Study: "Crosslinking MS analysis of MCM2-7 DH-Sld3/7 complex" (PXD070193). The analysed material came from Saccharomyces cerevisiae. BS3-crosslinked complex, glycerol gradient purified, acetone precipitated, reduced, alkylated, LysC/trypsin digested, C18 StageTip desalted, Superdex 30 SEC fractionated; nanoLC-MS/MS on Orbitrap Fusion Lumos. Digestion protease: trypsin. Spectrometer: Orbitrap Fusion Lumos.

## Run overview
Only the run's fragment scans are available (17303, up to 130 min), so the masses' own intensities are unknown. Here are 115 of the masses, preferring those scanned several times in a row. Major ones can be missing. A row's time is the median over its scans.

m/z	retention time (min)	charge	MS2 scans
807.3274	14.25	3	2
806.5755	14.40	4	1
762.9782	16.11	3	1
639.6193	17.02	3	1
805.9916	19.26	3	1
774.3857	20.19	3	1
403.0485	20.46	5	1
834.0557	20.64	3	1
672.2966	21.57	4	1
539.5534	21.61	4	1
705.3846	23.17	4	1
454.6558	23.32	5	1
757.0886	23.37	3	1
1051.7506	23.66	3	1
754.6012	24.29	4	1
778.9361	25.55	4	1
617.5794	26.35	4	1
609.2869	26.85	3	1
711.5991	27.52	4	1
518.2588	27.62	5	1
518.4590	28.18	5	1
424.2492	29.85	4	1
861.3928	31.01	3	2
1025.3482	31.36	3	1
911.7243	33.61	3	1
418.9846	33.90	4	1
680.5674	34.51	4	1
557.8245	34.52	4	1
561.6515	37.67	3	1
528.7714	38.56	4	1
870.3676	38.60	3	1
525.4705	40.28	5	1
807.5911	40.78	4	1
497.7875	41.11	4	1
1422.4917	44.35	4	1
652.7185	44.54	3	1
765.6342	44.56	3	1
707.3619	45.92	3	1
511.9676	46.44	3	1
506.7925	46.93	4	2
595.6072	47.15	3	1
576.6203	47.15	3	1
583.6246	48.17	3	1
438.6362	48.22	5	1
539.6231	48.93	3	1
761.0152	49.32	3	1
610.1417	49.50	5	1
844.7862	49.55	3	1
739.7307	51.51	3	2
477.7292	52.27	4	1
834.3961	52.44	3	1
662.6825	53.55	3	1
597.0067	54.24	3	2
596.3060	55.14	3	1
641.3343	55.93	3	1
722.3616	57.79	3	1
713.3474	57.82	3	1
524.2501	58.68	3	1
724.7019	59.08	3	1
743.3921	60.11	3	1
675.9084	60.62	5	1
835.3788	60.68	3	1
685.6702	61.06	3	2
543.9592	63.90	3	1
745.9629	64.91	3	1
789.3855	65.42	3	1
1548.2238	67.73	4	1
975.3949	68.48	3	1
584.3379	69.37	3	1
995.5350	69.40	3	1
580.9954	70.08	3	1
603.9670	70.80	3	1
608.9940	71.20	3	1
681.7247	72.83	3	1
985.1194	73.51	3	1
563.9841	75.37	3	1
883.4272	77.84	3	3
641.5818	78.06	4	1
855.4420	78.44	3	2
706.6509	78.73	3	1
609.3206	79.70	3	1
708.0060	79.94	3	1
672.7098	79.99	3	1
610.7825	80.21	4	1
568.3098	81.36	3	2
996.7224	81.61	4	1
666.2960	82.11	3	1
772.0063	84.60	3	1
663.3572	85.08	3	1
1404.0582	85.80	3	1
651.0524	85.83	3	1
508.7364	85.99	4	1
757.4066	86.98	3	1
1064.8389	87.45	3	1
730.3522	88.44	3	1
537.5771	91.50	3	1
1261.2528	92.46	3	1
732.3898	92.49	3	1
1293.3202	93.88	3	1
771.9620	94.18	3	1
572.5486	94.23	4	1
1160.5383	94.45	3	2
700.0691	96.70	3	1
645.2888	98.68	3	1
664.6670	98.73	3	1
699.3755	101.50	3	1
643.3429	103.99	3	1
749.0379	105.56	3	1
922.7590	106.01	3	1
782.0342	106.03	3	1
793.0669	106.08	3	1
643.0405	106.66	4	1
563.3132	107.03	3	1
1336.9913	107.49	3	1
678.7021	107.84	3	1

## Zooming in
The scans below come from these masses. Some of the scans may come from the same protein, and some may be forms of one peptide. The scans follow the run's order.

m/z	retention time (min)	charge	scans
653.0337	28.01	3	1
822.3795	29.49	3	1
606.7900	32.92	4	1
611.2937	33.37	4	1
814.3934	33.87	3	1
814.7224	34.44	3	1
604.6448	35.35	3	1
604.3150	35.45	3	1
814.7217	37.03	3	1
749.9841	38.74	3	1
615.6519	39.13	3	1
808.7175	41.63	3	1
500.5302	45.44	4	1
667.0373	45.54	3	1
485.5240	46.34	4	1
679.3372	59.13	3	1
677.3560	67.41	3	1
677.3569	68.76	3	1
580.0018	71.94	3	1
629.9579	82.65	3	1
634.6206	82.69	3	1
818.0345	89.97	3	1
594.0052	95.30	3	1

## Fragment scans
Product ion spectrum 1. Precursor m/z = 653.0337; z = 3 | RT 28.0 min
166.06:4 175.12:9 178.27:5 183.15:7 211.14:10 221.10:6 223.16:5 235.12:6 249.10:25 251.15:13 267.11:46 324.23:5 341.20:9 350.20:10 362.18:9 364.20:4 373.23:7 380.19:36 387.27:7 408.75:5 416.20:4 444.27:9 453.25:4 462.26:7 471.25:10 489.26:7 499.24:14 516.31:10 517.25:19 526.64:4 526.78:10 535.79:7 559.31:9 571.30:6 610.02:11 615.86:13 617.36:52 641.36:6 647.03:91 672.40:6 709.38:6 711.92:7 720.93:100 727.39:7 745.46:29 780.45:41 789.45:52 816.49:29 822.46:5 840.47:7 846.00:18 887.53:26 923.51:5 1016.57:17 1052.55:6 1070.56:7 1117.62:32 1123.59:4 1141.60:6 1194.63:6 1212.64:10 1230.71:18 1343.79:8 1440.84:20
Likeliest peptide: EHIHPIITEAAKTELVR
Est. probability: 99%
Fragment matches: [(175.12, "y1"), (183.15, "int(PI-CO)"), (211.14, "int(PI)"), (223.16, "int(HI-CO)"), (235.12, "int(HP)"), (249.10, "b2-H2O"), (251.15, "int(HI)"), (267.11, "b2"), (324.23, "int(PII)"), (362.18, "b3-H2O"), (364.20, "b6++"), (373.23, "y6++"), (380.19, "b3"), (387.27, "y3"), (408.75, "y7++"), (444.27, "y8++"), (462.26, "b8-H2O++"), (489.26, "a4"), (499.24, "b4-H2O"), (516.31, "y4"), (517.25, "b4"), (526.64, "y14+++"), (526.78, "b9-H2O++"), (535.79, "b9++"), (559.31, "y10++"), (571.30, "b10++"), (610.02, "y16+++"), (615.86, "y11++"), (617.36, "y5"), (647.03, "prec-H2O+++"), (672.40, "y12++"), (709.38, "b6-H2O"), (711.92, "y13-H2O++"), (720.93, "y13++"), (727.39, "b6"), (745.46, "y6"), (780.45, "y14-H2O++"), (789.45, "y14++"), (816.49, "y7"), (822.46, "b7-H2O"), (840.47, "b7"), (846.00, "y15++"), (887.53, "y8"), (923.51, "b8-H2O"), (1016.57, "y9"), (1052.55, "b9-H2O"), (1070.56, "b9"), (1117.62, "y10"), (1123.59, "b10-H2O"), (1141.60, "b10"), (1194.63, "b11-H2O"), (1212.64, "b11"), (1230.71, "y11"), (1343.79, "y12"), (1440.84, "y13")]

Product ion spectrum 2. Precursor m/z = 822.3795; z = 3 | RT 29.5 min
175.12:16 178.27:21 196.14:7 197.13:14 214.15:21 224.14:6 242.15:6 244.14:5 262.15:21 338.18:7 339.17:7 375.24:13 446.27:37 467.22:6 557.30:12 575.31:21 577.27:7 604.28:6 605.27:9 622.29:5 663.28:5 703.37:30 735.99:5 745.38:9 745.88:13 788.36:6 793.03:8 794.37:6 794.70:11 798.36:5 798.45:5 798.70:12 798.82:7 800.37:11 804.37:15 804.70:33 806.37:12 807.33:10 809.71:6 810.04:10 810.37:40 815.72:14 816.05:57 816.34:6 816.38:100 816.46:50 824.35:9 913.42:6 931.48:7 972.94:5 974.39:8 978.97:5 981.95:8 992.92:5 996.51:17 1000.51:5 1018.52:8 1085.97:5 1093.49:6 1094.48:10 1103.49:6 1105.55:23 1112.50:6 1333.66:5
Likeliest peptide: QINEHSQDRVESSDIQEALSR and an aluminium ion in place of three protons (+23.958 Da), position not fixed by the fragments
Est. probability: 90%
Fragment matches: [(175.12, "y1"), (214.15, "a2"), (224.14, "b2-H2O"), (242.15, "b2"), (244.14, "y2-H2O"), (262.15, "y2"), (338.18, "b3-H2O"), (339.17, "b3-NH3"), (375.24, "y3"), (446.27, "y4"), (467.22, "b4-H2O"), (557.30, "y5-H2O"), (575.31, "y5"), (604.28, "b5-H2O"), (605.27, "b5-NH3"), (622.29, "b5"), (703.37, "y6"), (745.38, "y13++"), (745.88, "y13++ isotope"), (798.45, "y7-H2O"), (816.34, "b14-H2O++"), (816.38, "prec-H2O+++"), (816.46, "y7"), (913.42, "y16-H2O++"), (931.48, "y8"), (981.95, "y17-H2O++"), (1000.51, "y9-H2O"), (1018.52, "y9"), (1093.49, "b19-H2O++"), (1103.49, "y19-H2O++"), (1105.55, "y10"), (1112.50, "y19++"), (1333.66, "y12")]

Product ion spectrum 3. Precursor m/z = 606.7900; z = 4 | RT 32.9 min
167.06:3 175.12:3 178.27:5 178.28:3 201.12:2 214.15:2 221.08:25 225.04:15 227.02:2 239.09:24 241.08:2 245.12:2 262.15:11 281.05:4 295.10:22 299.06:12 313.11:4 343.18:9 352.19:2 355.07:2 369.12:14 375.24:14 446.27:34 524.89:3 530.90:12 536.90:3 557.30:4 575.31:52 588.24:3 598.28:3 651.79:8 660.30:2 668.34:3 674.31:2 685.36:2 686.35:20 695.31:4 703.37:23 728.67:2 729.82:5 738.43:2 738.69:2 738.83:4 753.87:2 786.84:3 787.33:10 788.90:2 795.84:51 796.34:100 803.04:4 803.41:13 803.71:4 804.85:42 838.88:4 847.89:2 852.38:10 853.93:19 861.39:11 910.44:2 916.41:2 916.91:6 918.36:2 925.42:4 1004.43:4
Relative to scan 2, the neutral mass is about 40.99 Da lighter. Shared peaks include that scan's y1, y2, y3, y4, y5 and y6.
Likeliest peptide: (pyro)-QINEHSQDRVESSDIQEALSR
Est. probability: 90%
Fragment matches: [(175.12, "y1"), (201.12, "int(LS)"), (245.12, "y2-NH3"), (262.15, "y2"), (343.18, "y6-H2O++"), (352.19, "y6++"), (375.24, "y3"), (446.27, "y4"), (536.90, "b14+++"), (557.30, "y5-H2O"), (575.31, "y5"), (588.24, "b5-NH3"), (651.79, "b11-NH3++"), (660.30, "b11++"), (685.36, "y6-H2O"), (686.35, "y6-NH3"), (695.31, "b12-NH3++"), (703.37, "y6"), (738.83, "b13-NH3++"), (795.84, "b14-H2O++"), (796.34, "b14-NH3++"), (804.85, "b14++"), (852.38, "b15-H2O++"), (861.39, "b15++"), (910.44, "y16++"), (916.41, "b16-H2O++"), (916.91, "b16-NH3++"), (918.36, "b8-NH3"), (925.42, "b16++")]

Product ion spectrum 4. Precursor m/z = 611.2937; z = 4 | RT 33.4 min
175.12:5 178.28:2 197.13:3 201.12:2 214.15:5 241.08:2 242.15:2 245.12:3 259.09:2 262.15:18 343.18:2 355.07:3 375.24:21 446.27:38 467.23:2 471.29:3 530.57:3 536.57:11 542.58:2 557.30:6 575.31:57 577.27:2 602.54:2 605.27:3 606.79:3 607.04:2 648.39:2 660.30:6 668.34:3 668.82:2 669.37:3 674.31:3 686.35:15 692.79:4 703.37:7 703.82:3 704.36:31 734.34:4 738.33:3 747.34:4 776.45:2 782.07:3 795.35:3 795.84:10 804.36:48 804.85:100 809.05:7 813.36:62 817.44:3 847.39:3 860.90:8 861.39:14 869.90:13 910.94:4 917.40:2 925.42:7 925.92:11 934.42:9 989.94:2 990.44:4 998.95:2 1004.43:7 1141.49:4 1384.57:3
Against scan 3, the neutral mass is about 18.01 Da heavier. Shared peaks include scan 3's y1, y2, y3, y4 and y5. Moved by the same mass, divided by the ion's charge: that scan's b16++ to 934.42.
Likeliest peptide: QINEHSQDRVESSDIQ(deam)EALSR
Est. probability: 99%
Fragment matches: [(175.12, "y1"), (201.12, "int(LS)"), (214.15, "a2"), (241.08, "int(Q(deam)E-H2O)"), (242.15, "b2"), (245.12, "y2-NH3"), (259.09, "int(Q(deam)E)"), (262.15, "y2"), (375.24, "y3"), (446.27, "y4"), (467.23, "b4-H2O"), (542.58, "b14+++"), (557.30, "y5-H2O"), (575.31, "y5"), (605.27, "b5-NH3"), (606.79, "prec-H2O++++"), (607.04, "prec-NH3++++"), (660.30, "b11-NH3++"), (668.82, "b11++"), (686.35, "y6-H2O"), (703.82, "b12-NH3++"), (704.36, "y6"), (734.34, "y19+++"), (747.34, "b13-NH3++"), (804.36, "b14-H2O++"), (804.85, "b14-NH3++"), (813.36, "b14++"), (817.44, "y7"), (860.90, "b15-H2O++"), (861.39, "b15-NH3++"), (869.90, "b15++"), (910.94, "y16++"), (925.42, "b16-H2O++"), (925.92, "b16-NH3++"), (934.42, "b16++"), (989.94, "b17-H2O++"), (990.44, "b17-NH3++"), (998.95, "b17++")]

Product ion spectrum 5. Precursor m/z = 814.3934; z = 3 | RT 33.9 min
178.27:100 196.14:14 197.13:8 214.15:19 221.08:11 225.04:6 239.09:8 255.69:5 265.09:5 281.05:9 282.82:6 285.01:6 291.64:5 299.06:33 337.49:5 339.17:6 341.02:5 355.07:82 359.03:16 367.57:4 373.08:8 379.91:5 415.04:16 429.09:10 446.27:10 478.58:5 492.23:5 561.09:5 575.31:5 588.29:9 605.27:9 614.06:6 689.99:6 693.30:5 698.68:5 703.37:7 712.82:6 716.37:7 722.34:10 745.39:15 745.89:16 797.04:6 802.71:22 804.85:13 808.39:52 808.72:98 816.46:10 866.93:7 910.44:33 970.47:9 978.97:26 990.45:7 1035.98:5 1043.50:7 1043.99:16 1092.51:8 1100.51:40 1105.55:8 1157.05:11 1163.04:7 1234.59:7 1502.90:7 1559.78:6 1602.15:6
Compared with scan 4, the neutral mass is about 0.99 Da lighter. Recurring here: scan 4's y4 and y5. Moved by the same mass, divided by the ion's charge: scan 4's y6 to 703.37, y7 to 816.46, y16++ to 910.44.
Likeliest peptide: QINEHSQDRVESSDIQEALSR
Est. probability: 99%
Fragment matches: [(214.15, "a2"), (339.17, "b3-NH3"), (446.27, "y4"), (575.31, "y5"), (605.27, "b5-NH3"), (703.37, "y6"), (745.39, "y13++"), (745.89, "y13++ isotope"), (804.85, "b14-NH3++"), (808.39, "prec-H2O+++"), (808.72, "prec-NH3+++"), (816.46, "y7"), (866.93, "y15++"), (910.44, "y16++"), (970.47, "y17-NH3++"), (978.97, "y17++"), (1043.50, "y18++"), (1043.99, "y18++ isotope"), (1100.51, "y19++"), (1105.55, "y10"), (1157.05, "y20++"), (1234.59, "y11")]

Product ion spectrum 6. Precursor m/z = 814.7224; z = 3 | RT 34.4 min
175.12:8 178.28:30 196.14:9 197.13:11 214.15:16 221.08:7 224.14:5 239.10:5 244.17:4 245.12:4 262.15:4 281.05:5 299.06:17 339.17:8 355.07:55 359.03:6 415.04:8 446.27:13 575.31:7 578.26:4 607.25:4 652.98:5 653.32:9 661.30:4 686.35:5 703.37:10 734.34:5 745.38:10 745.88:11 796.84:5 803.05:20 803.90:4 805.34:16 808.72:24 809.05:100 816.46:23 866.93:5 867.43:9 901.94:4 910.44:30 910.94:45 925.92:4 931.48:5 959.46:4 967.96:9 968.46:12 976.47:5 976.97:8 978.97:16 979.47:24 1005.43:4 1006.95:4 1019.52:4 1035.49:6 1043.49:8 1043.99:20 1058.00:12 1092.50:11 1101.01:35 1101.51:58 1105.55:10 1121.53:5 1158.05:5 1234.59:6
The same neutral mass as scan 4, in a different charge state. A modification may sit on another residue here, which would move the fragments between the two sites. The peaks in common include scan 4's y1, y2, y4, y5 and y19+++.
Likeliest peptide: QIN(deam)EHSQDRVESSDIQEALSR
Est. probability: 90%
Next best: QINEHSQ(deam)DRVESSDIQEALSR, 5%
Positional isomers that this scan does not fully resolve.
Fragment matches (best match): [(175.12, "y1"), (214.15, "a2"), (224.14, "b2-H2O"), (245.12, "y2-NH3"), (262.15, "y2"), (339.17, "b3-H2O"), (446.27, "y4"), (575.31, "y5"), (686.35, "y6-NH3"), (703.37, "y6"), (734.34, "y19+++"), (745.38, "y13++"), (745.88, "y13++ isotope"), (805.34, "b14-NH3++"), (808.72, "prec-H2O+++"), (809.05, "prec-NH3+++"), (816.46, "y7"), (866.93, "y15++"), (867.43, "y15++ isotope"), (901.94, "y16-NH3++"), (910.44, "y16++"), (910.94, "y16++ isotope"), (925.92, "b16-NH3++"), (931.48, "y8"), (978.97, "y17++"), (979.47, "y17++ isotope"), (1043.49, "y18++"), (1043.99, "y18++ isotope"), (1092.50, "y19-NH3++"), (1101.01, "y19++"), (1101.51, "y19++ isotope"), (1105.55, "y10"), (1234.59, "y11")]

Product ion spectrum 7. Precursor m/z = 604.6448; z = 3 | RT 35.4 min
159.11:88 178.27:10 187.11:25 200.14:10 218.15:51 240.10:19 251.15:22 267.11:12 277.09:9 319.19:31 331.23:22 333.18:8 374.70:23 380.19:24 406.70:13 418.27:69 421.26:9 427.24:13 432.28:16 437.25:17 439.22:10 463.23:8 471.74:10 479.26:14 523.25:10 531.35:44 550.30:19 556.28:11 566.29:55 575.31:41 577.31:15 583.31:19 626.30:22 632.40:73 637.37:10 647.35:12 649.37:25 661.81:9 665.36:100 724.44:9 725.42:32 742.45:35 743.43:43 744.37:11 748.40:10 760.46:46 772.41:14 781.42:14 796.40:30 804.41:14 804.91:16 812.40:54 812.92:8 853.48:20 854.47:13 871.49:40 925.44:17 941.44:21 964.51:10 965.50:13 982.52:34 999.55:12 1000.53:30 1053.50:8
Likeliest peptide: SVLHEVM(ox)EQ(-nh3)QTISIAK
Est. probability: 70%
Next best: SVLHEVM(ox)EQQ(-nh3)TISIAK, 5%
Positional isomers that this scan does not fully resolve.
Fragment matches (best match): [(159.11, "a2"), (187.11, "b2"), (200.14, "y2-H2O"), (218.15, "y2"), (240.10, "int(Q(-nh3)Q)"), (251.15, "int(LH)"), (267.11, "int(HE)"), (277.09, "int(M(ox)E)"), (331.23, "y3"), (333.18, "b6++"), (380.19, "int(LHE)"), (406.70, "b7++"), (418.27, "y4"), (427.24, "y8-H2O++"), (437.25, "b4"), (479.26, "int(VLHE)"), (531.35, "y5"), (566.29, "b5"), (583.31, "prec-CH4SO+++"), (632.40, "y6"), (637.37, "a6"), (647.35, "b6-H2O"), (665.36, "b6"), (742.45, "y7-H2O"), (743.43, "y7-NH3"), (748.40, "b7-CH4SO"), (760.46, "y7"), (804.41, "y14-H2O++"), (804.91, "y14-H2O++ isotope"), (812.40, "b7"), (853.48, "y8-H2O"), (854.47, "y8-NH3"), (871.49, "y8"), (941.44, "b8"), (982.52, "y9-H2O"), (1000.53, "y9")]

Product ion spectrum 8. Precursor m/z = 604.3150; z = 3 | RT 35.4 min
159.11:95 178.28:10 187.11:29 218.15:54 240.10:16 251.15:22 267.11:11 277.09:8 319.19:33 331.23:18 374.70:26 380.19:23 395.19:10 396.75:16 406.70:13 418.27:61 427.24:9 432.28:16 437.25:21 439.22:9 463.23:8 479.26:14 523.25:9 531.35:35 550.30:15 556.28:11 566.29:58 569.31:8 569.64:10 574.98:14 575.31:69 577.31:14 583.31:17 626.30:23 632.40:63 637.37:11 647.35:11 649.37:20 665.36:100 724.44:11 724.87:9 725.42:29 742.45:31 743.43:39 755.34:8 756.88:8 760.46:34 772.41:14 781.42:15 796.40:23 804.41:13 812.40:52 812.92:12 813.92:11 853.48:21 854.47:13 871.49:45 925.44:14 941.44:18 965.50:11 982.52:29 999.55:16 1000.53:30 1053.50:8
Likeliest peptide: not identified

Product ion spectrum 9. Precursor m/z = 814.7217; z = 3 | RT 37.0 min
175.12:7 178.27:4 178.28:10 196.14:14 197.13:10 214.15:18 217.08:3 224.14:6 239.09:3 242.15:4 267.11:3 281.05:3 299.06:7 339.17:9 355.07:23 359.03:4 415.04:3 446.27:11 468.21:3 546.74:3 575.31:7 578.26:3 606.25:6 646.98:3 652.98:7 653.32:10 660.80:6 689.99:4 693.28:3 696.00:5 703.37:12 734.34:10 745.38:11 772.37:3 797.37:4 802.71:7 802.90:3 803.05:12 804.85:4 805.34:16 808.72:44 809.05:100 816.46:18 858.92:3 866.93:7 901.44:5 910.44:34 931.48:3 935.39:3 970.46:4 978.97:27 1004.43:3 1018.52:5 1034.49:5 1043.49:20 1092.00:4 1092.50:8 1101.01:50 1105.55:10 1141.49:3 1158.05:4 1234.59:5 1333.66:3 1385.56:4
Same precursor as scan 6, but 3 min later. Recurring here: that scan's y11, y13++, y15++, y16++, y17++, y18++, y19++ and y19+++.
Likeliest peptide: QIN(deam)EHSQDRVESSDIQEALSR
Est. probability: 99%
Fragment matches: [(175.12, "y1"), (214.15, "a2"), (217.08, "int(ES)"), (224.14, "b2-H2O"), (242.15, "b2"), (267.11, "int(EH)"), (339.17, "b3-H2O"), (446.27, "y4"), (468.21, "b4-H2O"), (546.74, "b9-NH3++"), (575.31, "y5"), (606.25, "b5-NH3"), (660.80, "b11-NH3++"), (693.28, "b6-NH3"), (696.00, "y18+++"), (703.37, "y6"), (734.34, "y19+++"), (745.38, "y13++"), (802.90, "y14++"), (804.85, "b14-H2O++"), (805.34, "b14-NH3++"), (808.72, "prec-H2O+++"), (809.05, "prec-NH3+++"), (816.46, "y7"), (866.93, "y15++"), (901.44, "y16-H2O++"), (910.44, "y16++"), (931.48, "y8"), (935.39, "b8-H2O"), (970.46, "y17-NH3++"), (978.97, "y17++"), (1018.52, "y9"), (1034.49, "y18-H2O++"), (1043.49, "y18++"), (1092.00, "y19-H2O++"), (1092.50, "y19-NH3++"), (1101.01, "y19++"), (1105.55, "y10"), (1234.59, "y11"), (1333.66, "y12")]

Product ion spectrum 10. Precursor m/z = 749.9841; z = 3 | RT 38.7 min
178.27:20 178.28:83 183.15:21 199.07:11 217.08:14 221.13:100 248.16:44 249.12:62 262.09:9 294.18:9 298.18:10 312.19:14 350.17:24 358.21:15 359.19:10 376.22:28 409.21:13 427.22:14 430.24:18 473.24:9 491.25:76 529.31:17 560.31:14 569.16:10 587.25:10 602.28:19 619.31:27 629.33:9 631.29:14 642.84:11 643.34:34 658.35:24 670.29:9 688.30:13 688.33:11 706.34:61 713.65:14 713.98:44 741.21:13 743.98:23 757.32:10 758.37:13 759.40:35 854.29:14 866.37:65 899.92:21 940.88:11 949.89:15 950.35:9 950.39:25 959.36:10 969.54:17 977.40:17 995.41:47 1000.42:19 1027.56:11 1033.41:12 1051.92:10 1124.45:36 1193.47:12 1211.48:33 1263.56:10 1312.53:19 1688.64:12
Likeliest peptide: no peptide assigned

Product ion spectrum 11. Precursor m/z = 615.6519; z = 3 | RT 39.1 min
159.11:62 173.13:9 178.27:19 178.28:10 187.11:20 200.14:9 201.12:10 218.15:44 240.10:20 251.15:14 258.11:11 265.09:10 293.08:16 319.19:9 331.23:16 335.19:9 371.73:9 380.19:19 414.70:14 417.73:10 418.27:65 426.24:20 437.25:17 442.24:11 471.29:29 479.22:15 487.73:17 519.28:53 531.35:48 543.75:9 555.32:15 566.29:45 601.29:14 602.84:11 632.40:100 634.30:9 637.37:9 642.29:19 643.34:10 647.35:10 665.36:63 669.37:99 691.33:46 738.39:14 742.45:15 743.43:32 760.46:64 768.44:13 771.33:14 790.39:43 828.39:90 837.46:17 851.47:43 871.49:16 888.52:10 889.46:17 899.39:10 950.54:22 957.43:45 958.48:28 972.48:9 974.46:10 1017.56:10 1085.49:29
Likeliest peptide: SVLHEVM(diox)EQQTISIAK
Est. probability: 90%
Fragment matches: [(159.11, "a2"), (187.11, "b2"), (200.14, "y2-H2O"), (201.12, "y2-NH3"), (218.15, "y2"), (240.10, "int(EQ-H2O)"), (251.15, "int(LH)"), (258.11, "int(EQ)"), (265.09, "int(M(diox)E-CO)"), (293.08, "int(M(diox)E)"), (331.23, "y3"), (371.73, "y7-H2O++"), (380.19, "int(LHE)"), (414.70, "b7++"), (418.27, "y4"), (437.25, "b4"), (479.22, "b8++"), (531.35, "y5"), (566.29, "b5"), (632.40, "y6"), (637.37, "a6"), (647.35, "b6-H2O"), (665.36, "b6"), (742.45, "y7-H2O"), (743.43, "y7-NH3"), (760.46, "y7"), (828.39, "b7"), (871.49, "y8-NH3"), (888.52, "y8"), (957.43, "b8"), (1017.56, "y9"), (1085.49, "b9")]

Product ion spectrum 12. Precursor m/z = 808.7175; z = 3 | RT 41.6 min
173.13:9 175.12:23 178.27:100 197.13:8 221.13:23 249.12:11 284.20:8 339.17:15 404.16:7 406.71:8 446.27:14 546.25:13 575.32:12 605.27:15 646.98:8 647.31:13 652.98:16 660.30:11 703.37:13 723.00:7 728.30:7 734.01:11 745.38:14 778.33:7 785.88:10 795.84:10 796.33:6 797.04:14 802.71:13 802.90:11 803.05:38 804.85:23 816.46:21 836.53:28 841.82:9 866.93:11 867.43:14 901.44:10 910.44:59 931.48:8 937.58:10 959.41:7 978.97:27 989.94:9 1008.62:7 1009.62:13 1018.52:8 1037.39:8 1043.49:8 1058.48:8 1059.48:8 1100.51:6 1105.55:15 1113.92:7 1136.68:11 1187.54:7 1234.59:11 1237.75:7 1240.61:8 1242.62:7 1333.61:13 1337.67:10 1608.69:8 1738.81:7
The same neutral mass as scan 3, at another charge, but 9 min later. The peaks in common include that scan's b11++, b14++, y1, y4, y5, y6 and y16++.
Likeliest peptide: (pyro)-QINEHSQDRVESSDIQEALSR
Est. probability: 99%
Fragment matches: [(175.12, "y1"), (197.13, "a2"), (339.17, "b3"), (446.27, "y4"), (546.25, "b9++"), (575.32, "y5"), (605.27, "b5"), (660.30, "b11++"), (703.37, "y6"), (734.01, "y19+++"), (745.38, "y13++"), (795.84, "b14-H2O++"), (796.33, "b14-NH3++"), (802.71, "prec-H2O+++"), (802.90, "y14++"), (803.05, "prec-NH3+++"), (804.85, "b14++"), (816.46, "y7"), (866.93, "y15++"), (867.43, "y15++ isotope"), (901.44, "y16-H2O++"), (910.44, "y16++"), (931.48, "y8"), (978.97, "y17++"), (989.94, "b17++"), (1018.52, "y9"), (1043.49, "y18++"), (1100.51, "y19++"), (1105.55, "y10"), (1234.59, "y11"), (1608.69, "b14")]

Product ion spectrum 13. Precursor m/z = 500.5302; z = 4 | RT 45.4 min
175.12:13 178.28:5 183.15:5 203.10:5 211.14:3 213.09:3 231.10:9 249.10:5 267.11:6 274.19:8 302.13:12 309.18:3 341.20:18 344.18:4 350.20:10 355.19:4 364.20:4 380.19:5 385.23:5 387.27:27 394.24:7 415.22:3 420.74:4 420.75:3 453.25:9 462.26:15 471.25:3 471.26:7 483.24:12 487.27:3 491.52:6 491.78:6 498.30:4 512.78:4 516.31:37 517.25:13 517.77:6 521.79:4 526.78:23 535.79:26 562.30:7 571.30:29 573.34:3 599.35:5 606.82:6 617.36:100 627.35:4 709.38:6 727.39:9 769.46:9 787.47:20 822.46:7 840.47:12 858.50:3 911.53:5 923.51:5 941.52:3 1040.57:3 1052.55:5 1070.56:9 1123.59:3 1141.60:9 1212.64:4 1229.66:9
Compared with scan 1, this peptide measures about 42.01 Da heavier. Recurring here: that scan's b9++, b10, b10++, b11, y1, y3, y4 and y5. Shifted by that mass, divided by the ion's charge: scan 1's y6 to 787.47, y6++ to 394.24, y7 to 858.50.
Likeliest peptide: EHIHPIITEAAK(ac)TELVR
Est. probability: 90%
Fragment matches: [(175.12, "y1"), (183.15, "int(PI-CO)"), (203.10, "int(TE-CO)"), (211.14, "int(PI)"), (213.09, "int(TE-H2O)"), (231.10, "int(TE)"), (249.10, "b2-H2O"), (267.11, "b2"), (274.19, "y2"), (302.13, "int(TEA)"), (309.18, "y5++"), (344.18, "int(ITE)"), (355.19, "b6-H2O++"), (364.20, "b6++"), (380.19, "b3"), (385.23, "y6-H2O++"), (387.27, "y3"), (394.24, "y6++"), (415.22, "int(ITEA)"), (420.74, "b7++"), (420.75, "y7-H2O++"), (462.26, "b8-H2O++"), (471.26, "b8++"), (498.30, "y4-H2O"), (516.31, "y4"), (517.25, "b4"), (526.78, "b9-H2O++"), (535.79, "b9++"), (562.30, "b10-H2O++"), (571.30, "b10++"), (599.35, "y5-H2O"), (606.82, "b11++"), (617.36, "y5"), (709.38, "b6-H2O"), (727.39, "b6"), (769.46, "y6-H2O"), (787.47, "y6"), (822.46, "b7-H2O"), (840.47, "b7"), (858.50, "y7"), (911.53, "y8-H2O"), (923.51, "b8-H2O"), (941.52, "b8"), (1040.57, "y9-H2O"), (1052.55, "b9-H2O"), (1070.56, "b9"), (1123.59, "b10-H2O"), (1141.60, "b10"), (1212.64, "b11")]

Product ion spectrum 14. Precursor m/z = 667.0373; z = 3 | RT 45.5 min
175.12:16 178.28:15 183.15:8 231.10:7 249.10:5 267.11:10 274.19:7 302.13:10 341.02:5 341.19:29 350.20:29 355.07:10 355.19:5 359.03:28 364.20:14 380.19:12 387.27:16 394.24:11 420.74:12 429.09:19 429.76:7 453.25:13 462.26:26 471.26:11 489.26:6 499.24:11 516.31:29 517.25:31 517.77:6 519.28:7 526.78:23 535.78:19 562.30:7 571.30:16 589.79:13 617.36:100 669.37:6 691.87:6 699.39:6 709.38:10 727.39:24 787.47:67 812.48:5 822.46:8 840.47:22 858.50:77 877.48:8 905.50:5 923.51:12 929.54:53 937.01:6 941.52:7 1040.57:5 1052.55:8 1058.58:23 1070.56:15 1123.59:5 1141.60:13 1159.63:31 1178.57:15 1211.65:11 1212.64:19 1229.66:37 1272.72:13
The same neutral mass as scan 13, at another charge and at about the same time. Shared peaks include scan 13's y1, y2, y3, y4, y5, y6, y6++ and y7.
Likeliest peptide: EHIHPIITEAAK(ac)TELVR
Est. probability: 90%
Fragment matches: [(175.12, "y1"), (231.10, "int(TE)"), (249.10, "b2-H2O"), (267.11, "b2"), (274.19, "y2"), (302.13, "int(TEA)"), (355.19, "b6-H2O++"), (364.20, "b6++"), (380.19, "b3"), (387.27, "y3"), (394.24, "y6++"), (420.74, "b7++"), (429.76, "y7++"), (462.26, "b8-H2O++"), (471.26, "b8++"), (489.26, "a4"), (499.24, "b4-H2O"), (516.31, "y4"), (517.25, "b4"), (526.78, "b9-H2O++"), (535.78, "b9++"), (562.30, "b10-H2O++"), (571.30, "b10++"), (617.36, "y5"), (691.87, "b12++"), (699.39, "a6"), (709.38, "b6-H2O"), (727.39, "b6"), (787.47, "y6"), (812.48, "a7"), (822.46, "b7-H2O"), (840.47, "b7"), (858.50, "y7"), (923.51, "b8-H2O"), (929.54, "y8"), (941.52, "b8"), (1040.57, "y9-H2O"), (1052.55, "b9-H2O"), (1058.58, "y9"), (1070.56, "b9"), (1123.59, "b10-H2O"), (1141.60, "b10"), (1159.63, "y10"), (1212.64, "b11"), (1272.72, "y11")]

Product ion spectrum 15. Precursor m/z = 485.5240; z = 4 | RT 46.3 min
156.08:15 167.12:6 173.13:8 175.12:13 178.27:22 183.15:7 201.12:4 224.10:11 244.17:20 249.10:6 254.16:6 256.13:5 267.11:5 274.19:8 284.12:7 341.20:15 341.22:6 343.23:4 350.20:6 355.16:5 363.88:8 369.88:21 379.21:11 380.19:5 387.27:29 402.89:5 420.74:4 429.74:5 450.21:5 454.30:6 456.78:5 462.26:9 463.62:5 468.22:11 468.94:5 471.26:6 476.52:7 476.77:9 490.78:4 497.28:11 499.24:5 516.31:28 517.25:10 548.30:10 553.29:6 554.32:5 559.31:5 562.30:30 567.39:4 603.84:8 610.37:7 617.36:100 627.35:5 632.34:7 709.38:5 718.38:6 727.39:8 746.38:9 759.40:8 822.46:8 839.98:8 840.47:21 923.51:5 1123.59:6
Relative to scan 1, the neutral mass is about 18.01 Da lighter. Shared peaks include that scan's b3, b4, b6, b7, y1, y3, y4 and y5. Shifted by that mass, divided by the ion's charge: that scan's b10 to 1123.59, b10++ to 562.30.
Likeliest peptide: EHIHPIIT(-h2o)EAAKTELVR
Est. probability: 50%
Next best: EHIHPIITE(-h2o)AAKTELVR, 35%
Positional isomers that this scan does not fully resolve.
Fragment matches (best match): [(175.12, "y1"), (249.10, "b2-H2O"), (267.11, "b2"), (274.19, "y2"), (284.12, "int(T(-h2o)EA)"), (355.16, "int(T(-h2o)EAA)"), (380.19, "b3"), (387.27, "y3"), (420.74, "b7++"), (462.26, "b8++"), (499.24, "b4-H2O"), (516.31, "y4"), (517.25, "b4"), (553.29, "b10-H2O++"), (562.30, "b10++"), (617.36, "y5"), (709.38, "b6-H2O"), (727.39, "b6"), (822.46, "b7-H2O"), (840.47, "b7"), (923.51, "b8"), (1123.59, "b10")]

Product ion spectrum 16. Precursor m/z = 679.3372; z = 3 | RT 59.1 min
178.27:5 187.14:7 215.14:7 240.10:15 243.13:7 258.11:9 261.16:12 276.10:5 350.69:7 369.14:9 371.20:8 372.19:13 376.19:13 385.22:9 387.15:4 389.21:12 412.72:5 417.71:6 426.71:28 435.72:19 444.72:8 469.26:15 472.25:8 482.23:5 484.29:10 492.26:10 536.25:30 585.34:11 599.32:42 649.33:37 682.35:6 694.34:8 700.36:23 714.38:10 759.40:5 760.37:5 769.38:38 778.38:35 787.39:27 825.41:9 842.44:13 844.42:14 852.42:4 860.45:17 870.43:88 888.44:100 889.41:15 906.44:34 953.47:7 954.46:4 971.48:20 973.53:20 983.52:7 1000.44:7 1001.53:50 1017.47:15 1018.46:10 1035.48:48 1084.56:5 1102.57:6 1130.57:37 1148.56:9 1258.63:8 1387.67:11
Likeliest peptide: RLDVDTSTIEQELM(ox)QNK
Est. probability: 99%
Fragment matches: [(187.14, "int(TI-CO)"), (215.14, "int(TI)"), (240.10, "int(EQ-H2O)"), (243.13, "int(IE)"), (258.11, "int(EQ)"), (261.16, "y2"), (276.10, "int(M(ox)Q)"), (350.69, "b6++"), (369.14, "int(EQE-H2O)"), (371.20, "y3-H2O"), (372.19, "y3-NH3"), (385.22, "b3"), (387.15, "int(EQE)"), (389.21, "y3"), (435.72, "b8-H2O++"), (472.25, "y4-CH4SO"), (484.29, "b4"), (492.26, "b9-H2O++"), (536.25, "y4"), (585.34, "y5-CH4SO"), (599.32, "b5"), (649.33, "y5"), (682.35, "b6-H2O"), (694.34, "b12++"), (700.36, "b6"), (714.38, "y6-CH4SO"), (759.40, "a7"), (760.37, "y6-H2O"), (769.38, "b7-H2O"), (778.38, "y6"), (787.39, "b7"), (842.44, "y7-CH4SO"), (860.45, "a8"), (870.43, "b8-H2O"), (888.44, "b8"), (889.41, "y7-NH3"), (906.44, "y7"), (971.48, "y8-CH4SO"), (973.53, "a9"), (983.52, "b9-H2O"), (1001.53, "b9"), (1017.47, "y8-H2O"), (1018.46, "y8-NH3"), (1035.48, "y8"), (1084.56, "y9-CH4SO"), (1102.57, "a10"), (1130.57, "b10"), (1148.56, "y9"), (1258.63, "b11"), (1387.67, "b12")]

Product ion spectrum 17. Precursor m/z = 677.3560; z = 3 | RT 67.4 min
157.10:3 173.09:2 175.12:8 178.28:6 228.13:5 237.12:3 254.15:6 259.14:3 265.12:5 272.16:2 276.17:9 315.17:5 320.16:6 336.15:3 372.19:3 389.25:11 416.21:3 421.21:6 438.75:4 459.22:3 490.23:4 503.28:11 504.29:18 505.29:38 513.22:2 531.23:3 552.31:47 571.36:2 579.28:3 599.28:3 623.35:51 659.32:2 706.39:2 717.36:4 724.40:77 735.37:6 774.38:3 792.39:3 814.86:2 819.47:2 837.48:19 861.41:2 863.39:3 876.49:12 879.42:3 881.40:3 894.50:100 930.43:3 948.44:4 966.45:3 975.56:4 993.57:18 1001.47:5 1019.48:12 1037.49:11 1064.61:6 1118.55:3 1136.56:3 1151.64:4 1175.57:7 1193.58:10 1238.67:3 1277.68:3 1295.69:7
Likeliest peptide: GVYTSGK(ac)GSSAVGLTAYITR
Est. probability: 90%
Fragment matches: [(157.10, "b2"), (173.09, "int(TA)"), (175.12, "y1"), (228.13, "int(GK(ac))"), (237.12, "int(YT-CO)"), (254.15, "int(GLT-H2O)"), (259.14, "y2-NH3"), (265.12, "int(YT)"), (272.16, "int(GLT)"), (276.17, "y2"), (315.17, "int(SGK(ac))"), (320.16, "b3"), (336.15, "int(TAY)"), (372.19, "int(SGK(ac)G)"), (389.25, "y3"), (416.21, "int(TSGK(ac))"), (421.21, "b4"), (438.75, "y8-H2O++"), (490.23, "b5-H2O"), (552.31, "y4"), (623.35, "y5"), (706.39, "y6-H2O"), (717.36, "b7-H2O"), (724.40, "y6"), (735.37, "b7"), (774.38, "b8-H2O"), (792.39, "b8"), (819.47, "y7-H2O"), (837.48, "y7"), (861.41, "b9-H2O"), (876.49, "y8-H2O"), (879.42, "b9"), (894.50, "y8"), (948.44, "b10-H2O"), (966.45, "b10"), (975.56, "y9-H2O"), (993.57, "y9"), (1019.48, "b11-H2O"), (1037.49, "b11"), (1064.61, "y10"), (1118.55, "b12-H2O"), (1136.56, "b12"), (1151.64, "y11"), (1175.57, "b13-H2O"), (1193.58, "b13"), (1238.67, "y12"), (1277.68, "y13-H2O"), (1295.69, "y13")]

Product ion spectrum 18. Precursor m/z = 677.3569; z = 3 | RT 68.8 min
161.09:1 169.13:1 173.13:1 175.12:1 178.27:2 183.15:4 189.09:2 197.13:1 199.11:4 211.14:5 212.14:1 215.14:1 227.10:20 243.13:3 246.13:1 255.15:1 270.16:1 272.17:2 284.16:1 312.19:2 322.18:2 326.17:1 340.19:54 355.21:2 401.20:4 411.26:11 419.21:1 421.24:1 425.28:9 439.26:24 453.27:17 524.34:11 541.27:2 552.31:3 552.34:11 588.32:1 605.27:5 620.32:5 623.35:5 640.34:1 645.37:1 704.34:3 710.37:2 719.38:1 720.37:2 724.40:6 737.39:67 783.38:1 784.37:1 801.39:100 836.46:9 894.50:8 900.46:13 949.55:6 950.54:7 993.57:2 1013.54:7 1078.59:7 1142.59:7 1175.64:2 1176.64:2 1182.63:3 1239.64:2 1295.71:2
Likeliest peptide: (ac)-GVYTSGKGSSAVGLTAYITR
Est. probability: 35%
Fragment matches: [(175.12, "y1"), (199.11, "b2"), (552.31, "y4"), (623.35, "y5"), (724.40, "y6"), (894.50, "y8"), (993.57, "y9")]

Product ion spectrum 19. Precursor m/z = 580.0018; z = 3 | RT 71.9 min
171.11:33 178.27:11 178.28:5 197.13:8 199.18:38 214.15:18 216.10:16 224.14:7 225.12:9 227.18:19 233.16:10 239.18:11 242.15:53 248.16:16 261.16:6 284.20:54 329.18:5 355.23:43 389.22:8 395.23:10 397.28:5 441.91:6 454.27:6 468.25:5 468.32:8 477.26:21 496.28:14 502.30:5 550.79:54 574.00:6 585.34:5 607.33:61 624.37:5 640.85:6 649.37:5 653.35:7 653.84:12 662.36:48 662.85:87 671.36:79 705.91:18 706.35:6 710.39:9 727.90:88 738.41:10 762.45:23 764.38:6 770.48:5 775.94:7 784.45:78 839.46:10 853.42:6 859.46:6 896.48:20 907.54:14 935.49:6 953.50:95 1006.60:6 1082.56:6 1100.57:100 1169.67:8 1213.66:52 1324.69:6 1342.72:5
Likeliest peptide: GILLQLFGGTNKTFTK
Est. probability: 99%
Fragment matches: [(171.11, "b2"), (199.18, "int(IL-CO)"), (214.15, "int(LQ-CO)"), (216.10, "int(TN)"), (227.18, "int(IL)"), (233.16, "int(LF-CO)"), (242.15, "int(LQ)"), (248.16, "y2"), (261.16, "int(LF)"), (284.20, "b3"), (355.23, "int(LLQ)"), (389.22, "int(QLF)"), (395.23, "y3"), (397.28, "b4"), (468.25, "y9-H2O++"), (468.32, "int(ILLQ)"), (477.26, "y9++"), (496.28, "y4"), (502.30, "int(LQLF)"), (550.79, "y10++"), (574.00, "prec-H2O+++"), (607.33, "y11++"), (624.37, "y5"), (662.36, "y12-H2O++"), (662.85, "y12-NH3++"), (671.36, "y12++"), (727.90, "y13++"), (738.41, "y6"), (775.94, "y14-NH3++"), (784.45, "y14++"), (839.46, "y7"), (896.48, "y8"), (935.49, "y9-H2O"), (953.50, "y9"), (1082.56, "y10-H2O"), (1100.57, "y10"), (1213.66, "y11"), (1324.69, "y12-NH3")]

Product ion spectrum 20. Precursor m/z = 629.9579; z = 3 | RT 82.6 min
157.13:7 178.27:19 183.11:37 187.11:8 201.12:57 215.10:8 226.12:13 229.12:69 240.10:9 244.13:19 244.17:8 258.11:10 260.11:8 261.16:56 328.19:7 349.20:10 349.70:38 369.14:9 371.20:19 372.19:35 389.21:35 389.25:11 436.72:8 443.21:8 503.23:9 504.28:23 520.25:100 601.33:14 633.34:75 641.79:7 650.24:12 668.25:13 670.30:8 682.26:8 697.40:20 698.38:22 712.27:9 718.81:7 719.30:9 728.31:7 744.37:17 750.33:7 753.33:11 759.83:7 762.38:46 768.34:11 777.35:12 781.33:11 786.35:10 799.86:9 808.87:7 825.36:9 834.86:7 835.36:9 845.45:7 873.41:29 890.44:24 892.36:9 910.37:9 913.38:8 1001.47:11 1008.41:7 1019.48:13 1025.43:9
Likeliest peptide: LDVDTSTIEQELMQNK with an aluminium ion in place of three protons (+23.958 Da); the site is not settled
Est. probability: 90%
Fragment matches: [(187.11, "int(DV-CO)"), (201.12, "a2"), (215.10, "int(DV)"), (229.12, "b2"), (240.10, "int(EQ-H2O)"), (244.13, "y2-NH3"), (258.11, "int(EQ)"), (260.11, "int(MQ)"), (261.16, "y2"), (328.19, "b3"), (371.20, "y3-H2O"), (372.19, "y3-NH3"), (389.21, "y3"), (436.72, "y7-H2O++"), (503.23, "y4-NH3"), (520.25, "y4"), (633.34, "y5"), (744.37, "y6-H2O"), (762.38, "y6"), (873.41, "y7-NH3"), (890.44, "y7"), (1001.47, "y8-H2O"), (1019.48, "y8")]

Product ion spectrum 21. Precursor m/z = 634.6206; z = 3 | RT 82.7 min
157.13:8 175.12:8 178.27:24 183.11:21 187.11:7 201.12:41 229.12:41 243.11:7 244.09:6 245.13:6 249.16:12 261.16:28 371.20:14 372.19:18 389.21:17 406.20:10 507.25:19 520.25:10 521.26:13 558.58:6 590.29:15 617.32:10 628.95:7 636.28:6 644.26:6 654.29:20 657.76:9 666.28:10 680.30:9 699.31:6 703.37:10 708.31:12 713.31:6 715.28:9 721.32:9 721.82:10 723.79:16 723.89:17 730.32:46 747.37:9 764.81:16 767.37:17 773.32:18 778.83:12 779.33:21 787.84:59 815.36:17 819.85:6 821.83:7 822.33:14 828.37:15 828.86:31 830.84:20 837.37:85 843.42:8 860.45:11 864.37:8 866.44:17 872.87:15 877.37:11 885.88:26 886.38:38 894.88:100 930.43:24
Compared with scan 20, the neutral mass is about 13.99 Da heavier. Recurring here: scan 20's b2, y2, y3 and y4.
Likeliest peptide: LDVDTSTIEQELMQNK plus a calcium ion in place of two protons (+37.947 Da), site not determined
Est. probability: 90%
Fragment matches: [(201.12, "a2"), (229.12, "b2"), (243.11, "int(QN)"), (245.13, "int(LM)"), (261.16, "y2"), (371.20, "y3-H2O"), (372.19, "y3-NH3"), (389.21, "y3"), (520.25, "y4"), (558.58, "y14+++"), (628.95, "prec-NH3+++"), (636.28, "y10++"), (721.32, "y12-H2O++"), (721.82, "y12-NH3++"), (730.32, "y12++"), (778.83, "y13-H2O++"), (779.33, "y13-NH3++"), (787.84, "y13++"), (828.37, "y14-H2O++"), (828.86, "y14-NH3++"), (837.37, "y14++"), (885.88, "y15-H2O++"), (886.38, "y15-NH3++"), (894.88, "y15++")]

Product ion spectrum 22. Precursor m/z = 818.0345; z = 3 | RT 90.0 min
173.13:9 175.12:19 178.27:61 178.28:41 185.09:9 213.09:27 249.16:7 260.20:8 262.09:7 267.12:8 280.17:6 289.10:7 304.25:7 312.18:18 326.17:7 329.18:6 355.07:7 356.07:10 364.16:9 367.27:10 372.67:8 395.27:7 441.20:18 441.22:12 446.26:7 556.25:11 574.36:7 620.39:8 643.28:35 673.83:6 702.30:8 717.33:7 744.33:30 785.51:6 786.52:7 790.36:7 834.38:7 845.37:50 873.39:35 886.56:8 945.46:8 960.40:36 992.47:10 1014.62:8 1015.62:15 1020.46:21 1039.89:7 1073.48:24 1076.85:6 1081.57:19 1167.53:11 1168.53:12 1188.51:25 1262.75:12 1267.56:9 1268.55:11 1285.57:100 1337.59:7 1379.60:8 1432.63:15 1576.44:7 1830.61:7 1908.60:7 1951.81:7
Likeliest peptide: WPSLTC(cam)QFFPDLDTTSDEHR
Est. probability: 99%
Fragment matches: [(175.12, "y1"), (185.09, "int(PS)"), (213.09, "int(PD)"), (262.09, "int(TC(cam))"), (289.10, "int(C(cam)Q)"), (312.18, "y2"), (326.17, "int(PDL)"), (372.67, "y6++"), (441.20, "int(PDLD)"), (441.22, "y3"), (556.25, "y4"), (643.28, "y5"), (744.33, "y6"), (790.36, "y13++"), (845.37, "y7"), (873.39, "b7"), (960.40, "y8"), (992.47, "a8"), (1020.46, "b8"), (1073.48, "y9"), (1167.53, "b9"), (1168.53, "b9 isotope"), (1188.51, "y10"), (1267.56, "y11-H2O"), (1268.55, "y11-NH3"), (1285.57, "y11"), (1379.60, "b11"), (1432.63, "y12"), (1951.81, "y16-NH3")]

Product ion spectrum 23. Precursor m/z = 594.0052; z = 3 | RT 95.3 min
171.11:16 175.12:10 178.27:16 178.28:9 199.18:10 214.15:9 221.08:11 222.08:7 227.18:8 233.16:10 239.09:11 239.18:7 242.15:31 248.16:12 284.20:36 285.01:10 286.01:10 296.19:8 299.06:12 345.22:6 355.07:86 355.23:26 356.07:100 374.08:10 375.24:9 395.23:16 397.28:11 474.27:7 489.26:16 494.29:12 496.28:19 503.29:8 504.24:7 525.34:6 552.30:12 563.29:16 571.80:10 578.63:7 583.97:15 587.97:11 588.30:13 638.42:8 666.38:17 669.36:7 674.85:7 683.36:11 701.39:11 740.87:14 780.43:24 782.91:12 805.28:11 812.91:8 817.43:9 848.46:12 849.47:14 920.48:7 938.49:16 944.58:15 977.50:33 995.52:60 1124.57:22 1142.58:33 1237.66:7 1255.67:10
Relative to scan 19, this peptide measures about 42.01 Da heavier. The peaks in common include scan 19's b2, b3, b4, y2, y3 and y4. Shifted by that mass: scan 19's y5 to 666.38, y6 to 780.43, y8 to 938.49, y9 to 995.52, y10 to 1142.58.
Likeliest peptide: GILLQLFGGTNK(ac)TFTK
Est. probability: 90%
Fragment matches: [(171.11, "b2"), (248.16, "y2"), (284.20, "b3"), (355.23, "int(LLQ)"), (395.23, "y3"), (397.28, "b4"), (489.26, "y9-H2O++"), (496.28, "y4"), (525.34, "b5"), (571.80, "y10++"), (638.42, "b6"), (666.38, "y5"), (683.36, "y12-H2O++"), (780.43, "y6"), (920.48, "y8-H2O"), (938.49, "y8"), (977.50, "y9-H2O"), (995.52, "y9"), (1124.57, "y10-H2O"), (1142.58, "y10"), (1237.66, "y11-H2O"), (1255.67, "y11")]

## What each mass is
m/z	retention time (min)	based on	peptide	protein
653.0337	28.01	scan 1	EHIHPIITEAAKTELVR	MCM4
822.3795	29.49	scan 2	QINEHSQDRVESSDIQEALSR, carrying an aluminium ion in place of three protons (+23.958 Da) at an undetermined site	MCM4
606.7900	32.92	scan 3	(pyro)-QINEHSQDRVESSDIQEALSR	MCM4
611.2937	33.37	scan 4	QINEHSQDRVESSDIQ(deam)EALSR	MCM4
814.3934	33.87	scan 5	QINEHSQDRVESSDIQEALSR	MCM4
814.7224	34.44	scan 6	QIN(deam)EHSQDRVESSDIQEALSR (site uncertain)	MCM4
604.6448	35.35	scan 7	SVLHEVM(ox)EQ(-nh3)QTISIAK (uncertain)	MCM4, if the peptide is right
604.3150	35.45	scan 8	unassigned	-
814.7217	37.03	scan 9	QIN(deam)EHSQDRVESSDIQEALSR	MCM4
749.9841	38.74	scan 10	unassigned	-
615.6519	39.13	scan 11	SVLHEVM(diox)EQQTISIAK	MCM4
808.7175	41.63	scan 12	(pyro)-QINEHSQDRVESSDIQEALSR	MCM4
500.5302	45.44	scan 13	EHIHPIITEAAK(ac)TELVR	MCM4
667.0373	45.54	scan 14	EHIHPIITEAAK(ac)TELVR	MCM4
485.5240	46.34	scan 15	EHIHPIIT(-h2o)EAAKTELVR (site uncertain)	MCM4
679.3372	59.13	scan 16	RLDVDTSTIEQELM(ox)QNK	MCM4
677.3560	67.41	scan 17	GVYTSGK(ac)GSSAVGLTAYITR	MCM4
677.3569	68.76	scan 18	(ac)-GVYTSGKGSSAVGLTAYITR (only a guess)	MCM4, if the peptide is right
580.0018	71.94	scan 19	GILLQLFGGTNKTFTK	MCM4
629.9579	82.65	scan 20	LDVDTSTIEQELMQNK, carrying an aluminium ion in place of three protons (+23.958 Da) at an undetermined site	MCM4
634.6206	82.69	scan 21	LDVDTSTIEQELMQNK plus a calcium ion in place of two protons (+37.947 Da), site not determined	MCM4
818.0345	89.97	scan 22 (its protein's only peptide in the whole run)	WPSLTC(cam)QFFPDLDTTSDEHR	MSI1 (rests on one peptide)
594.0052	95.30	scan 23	GILLQLFGGTNK(ac)TFTK	MCM4

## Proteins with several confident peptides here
- Scans 1, 2, 3, 4, 5, 6, 9, 11, 12, 13, 14, 15, 16, 17, 19, 20, 21 and 23: 7 peptides of DNA replication licensing factor MCM4 (MCM4, P30665). These scans cover residues 473-489, 539-554, 588-607, 643-658, 756-772 and 889-909 of its 933 residues. Scans 7 and 18 may belong here too.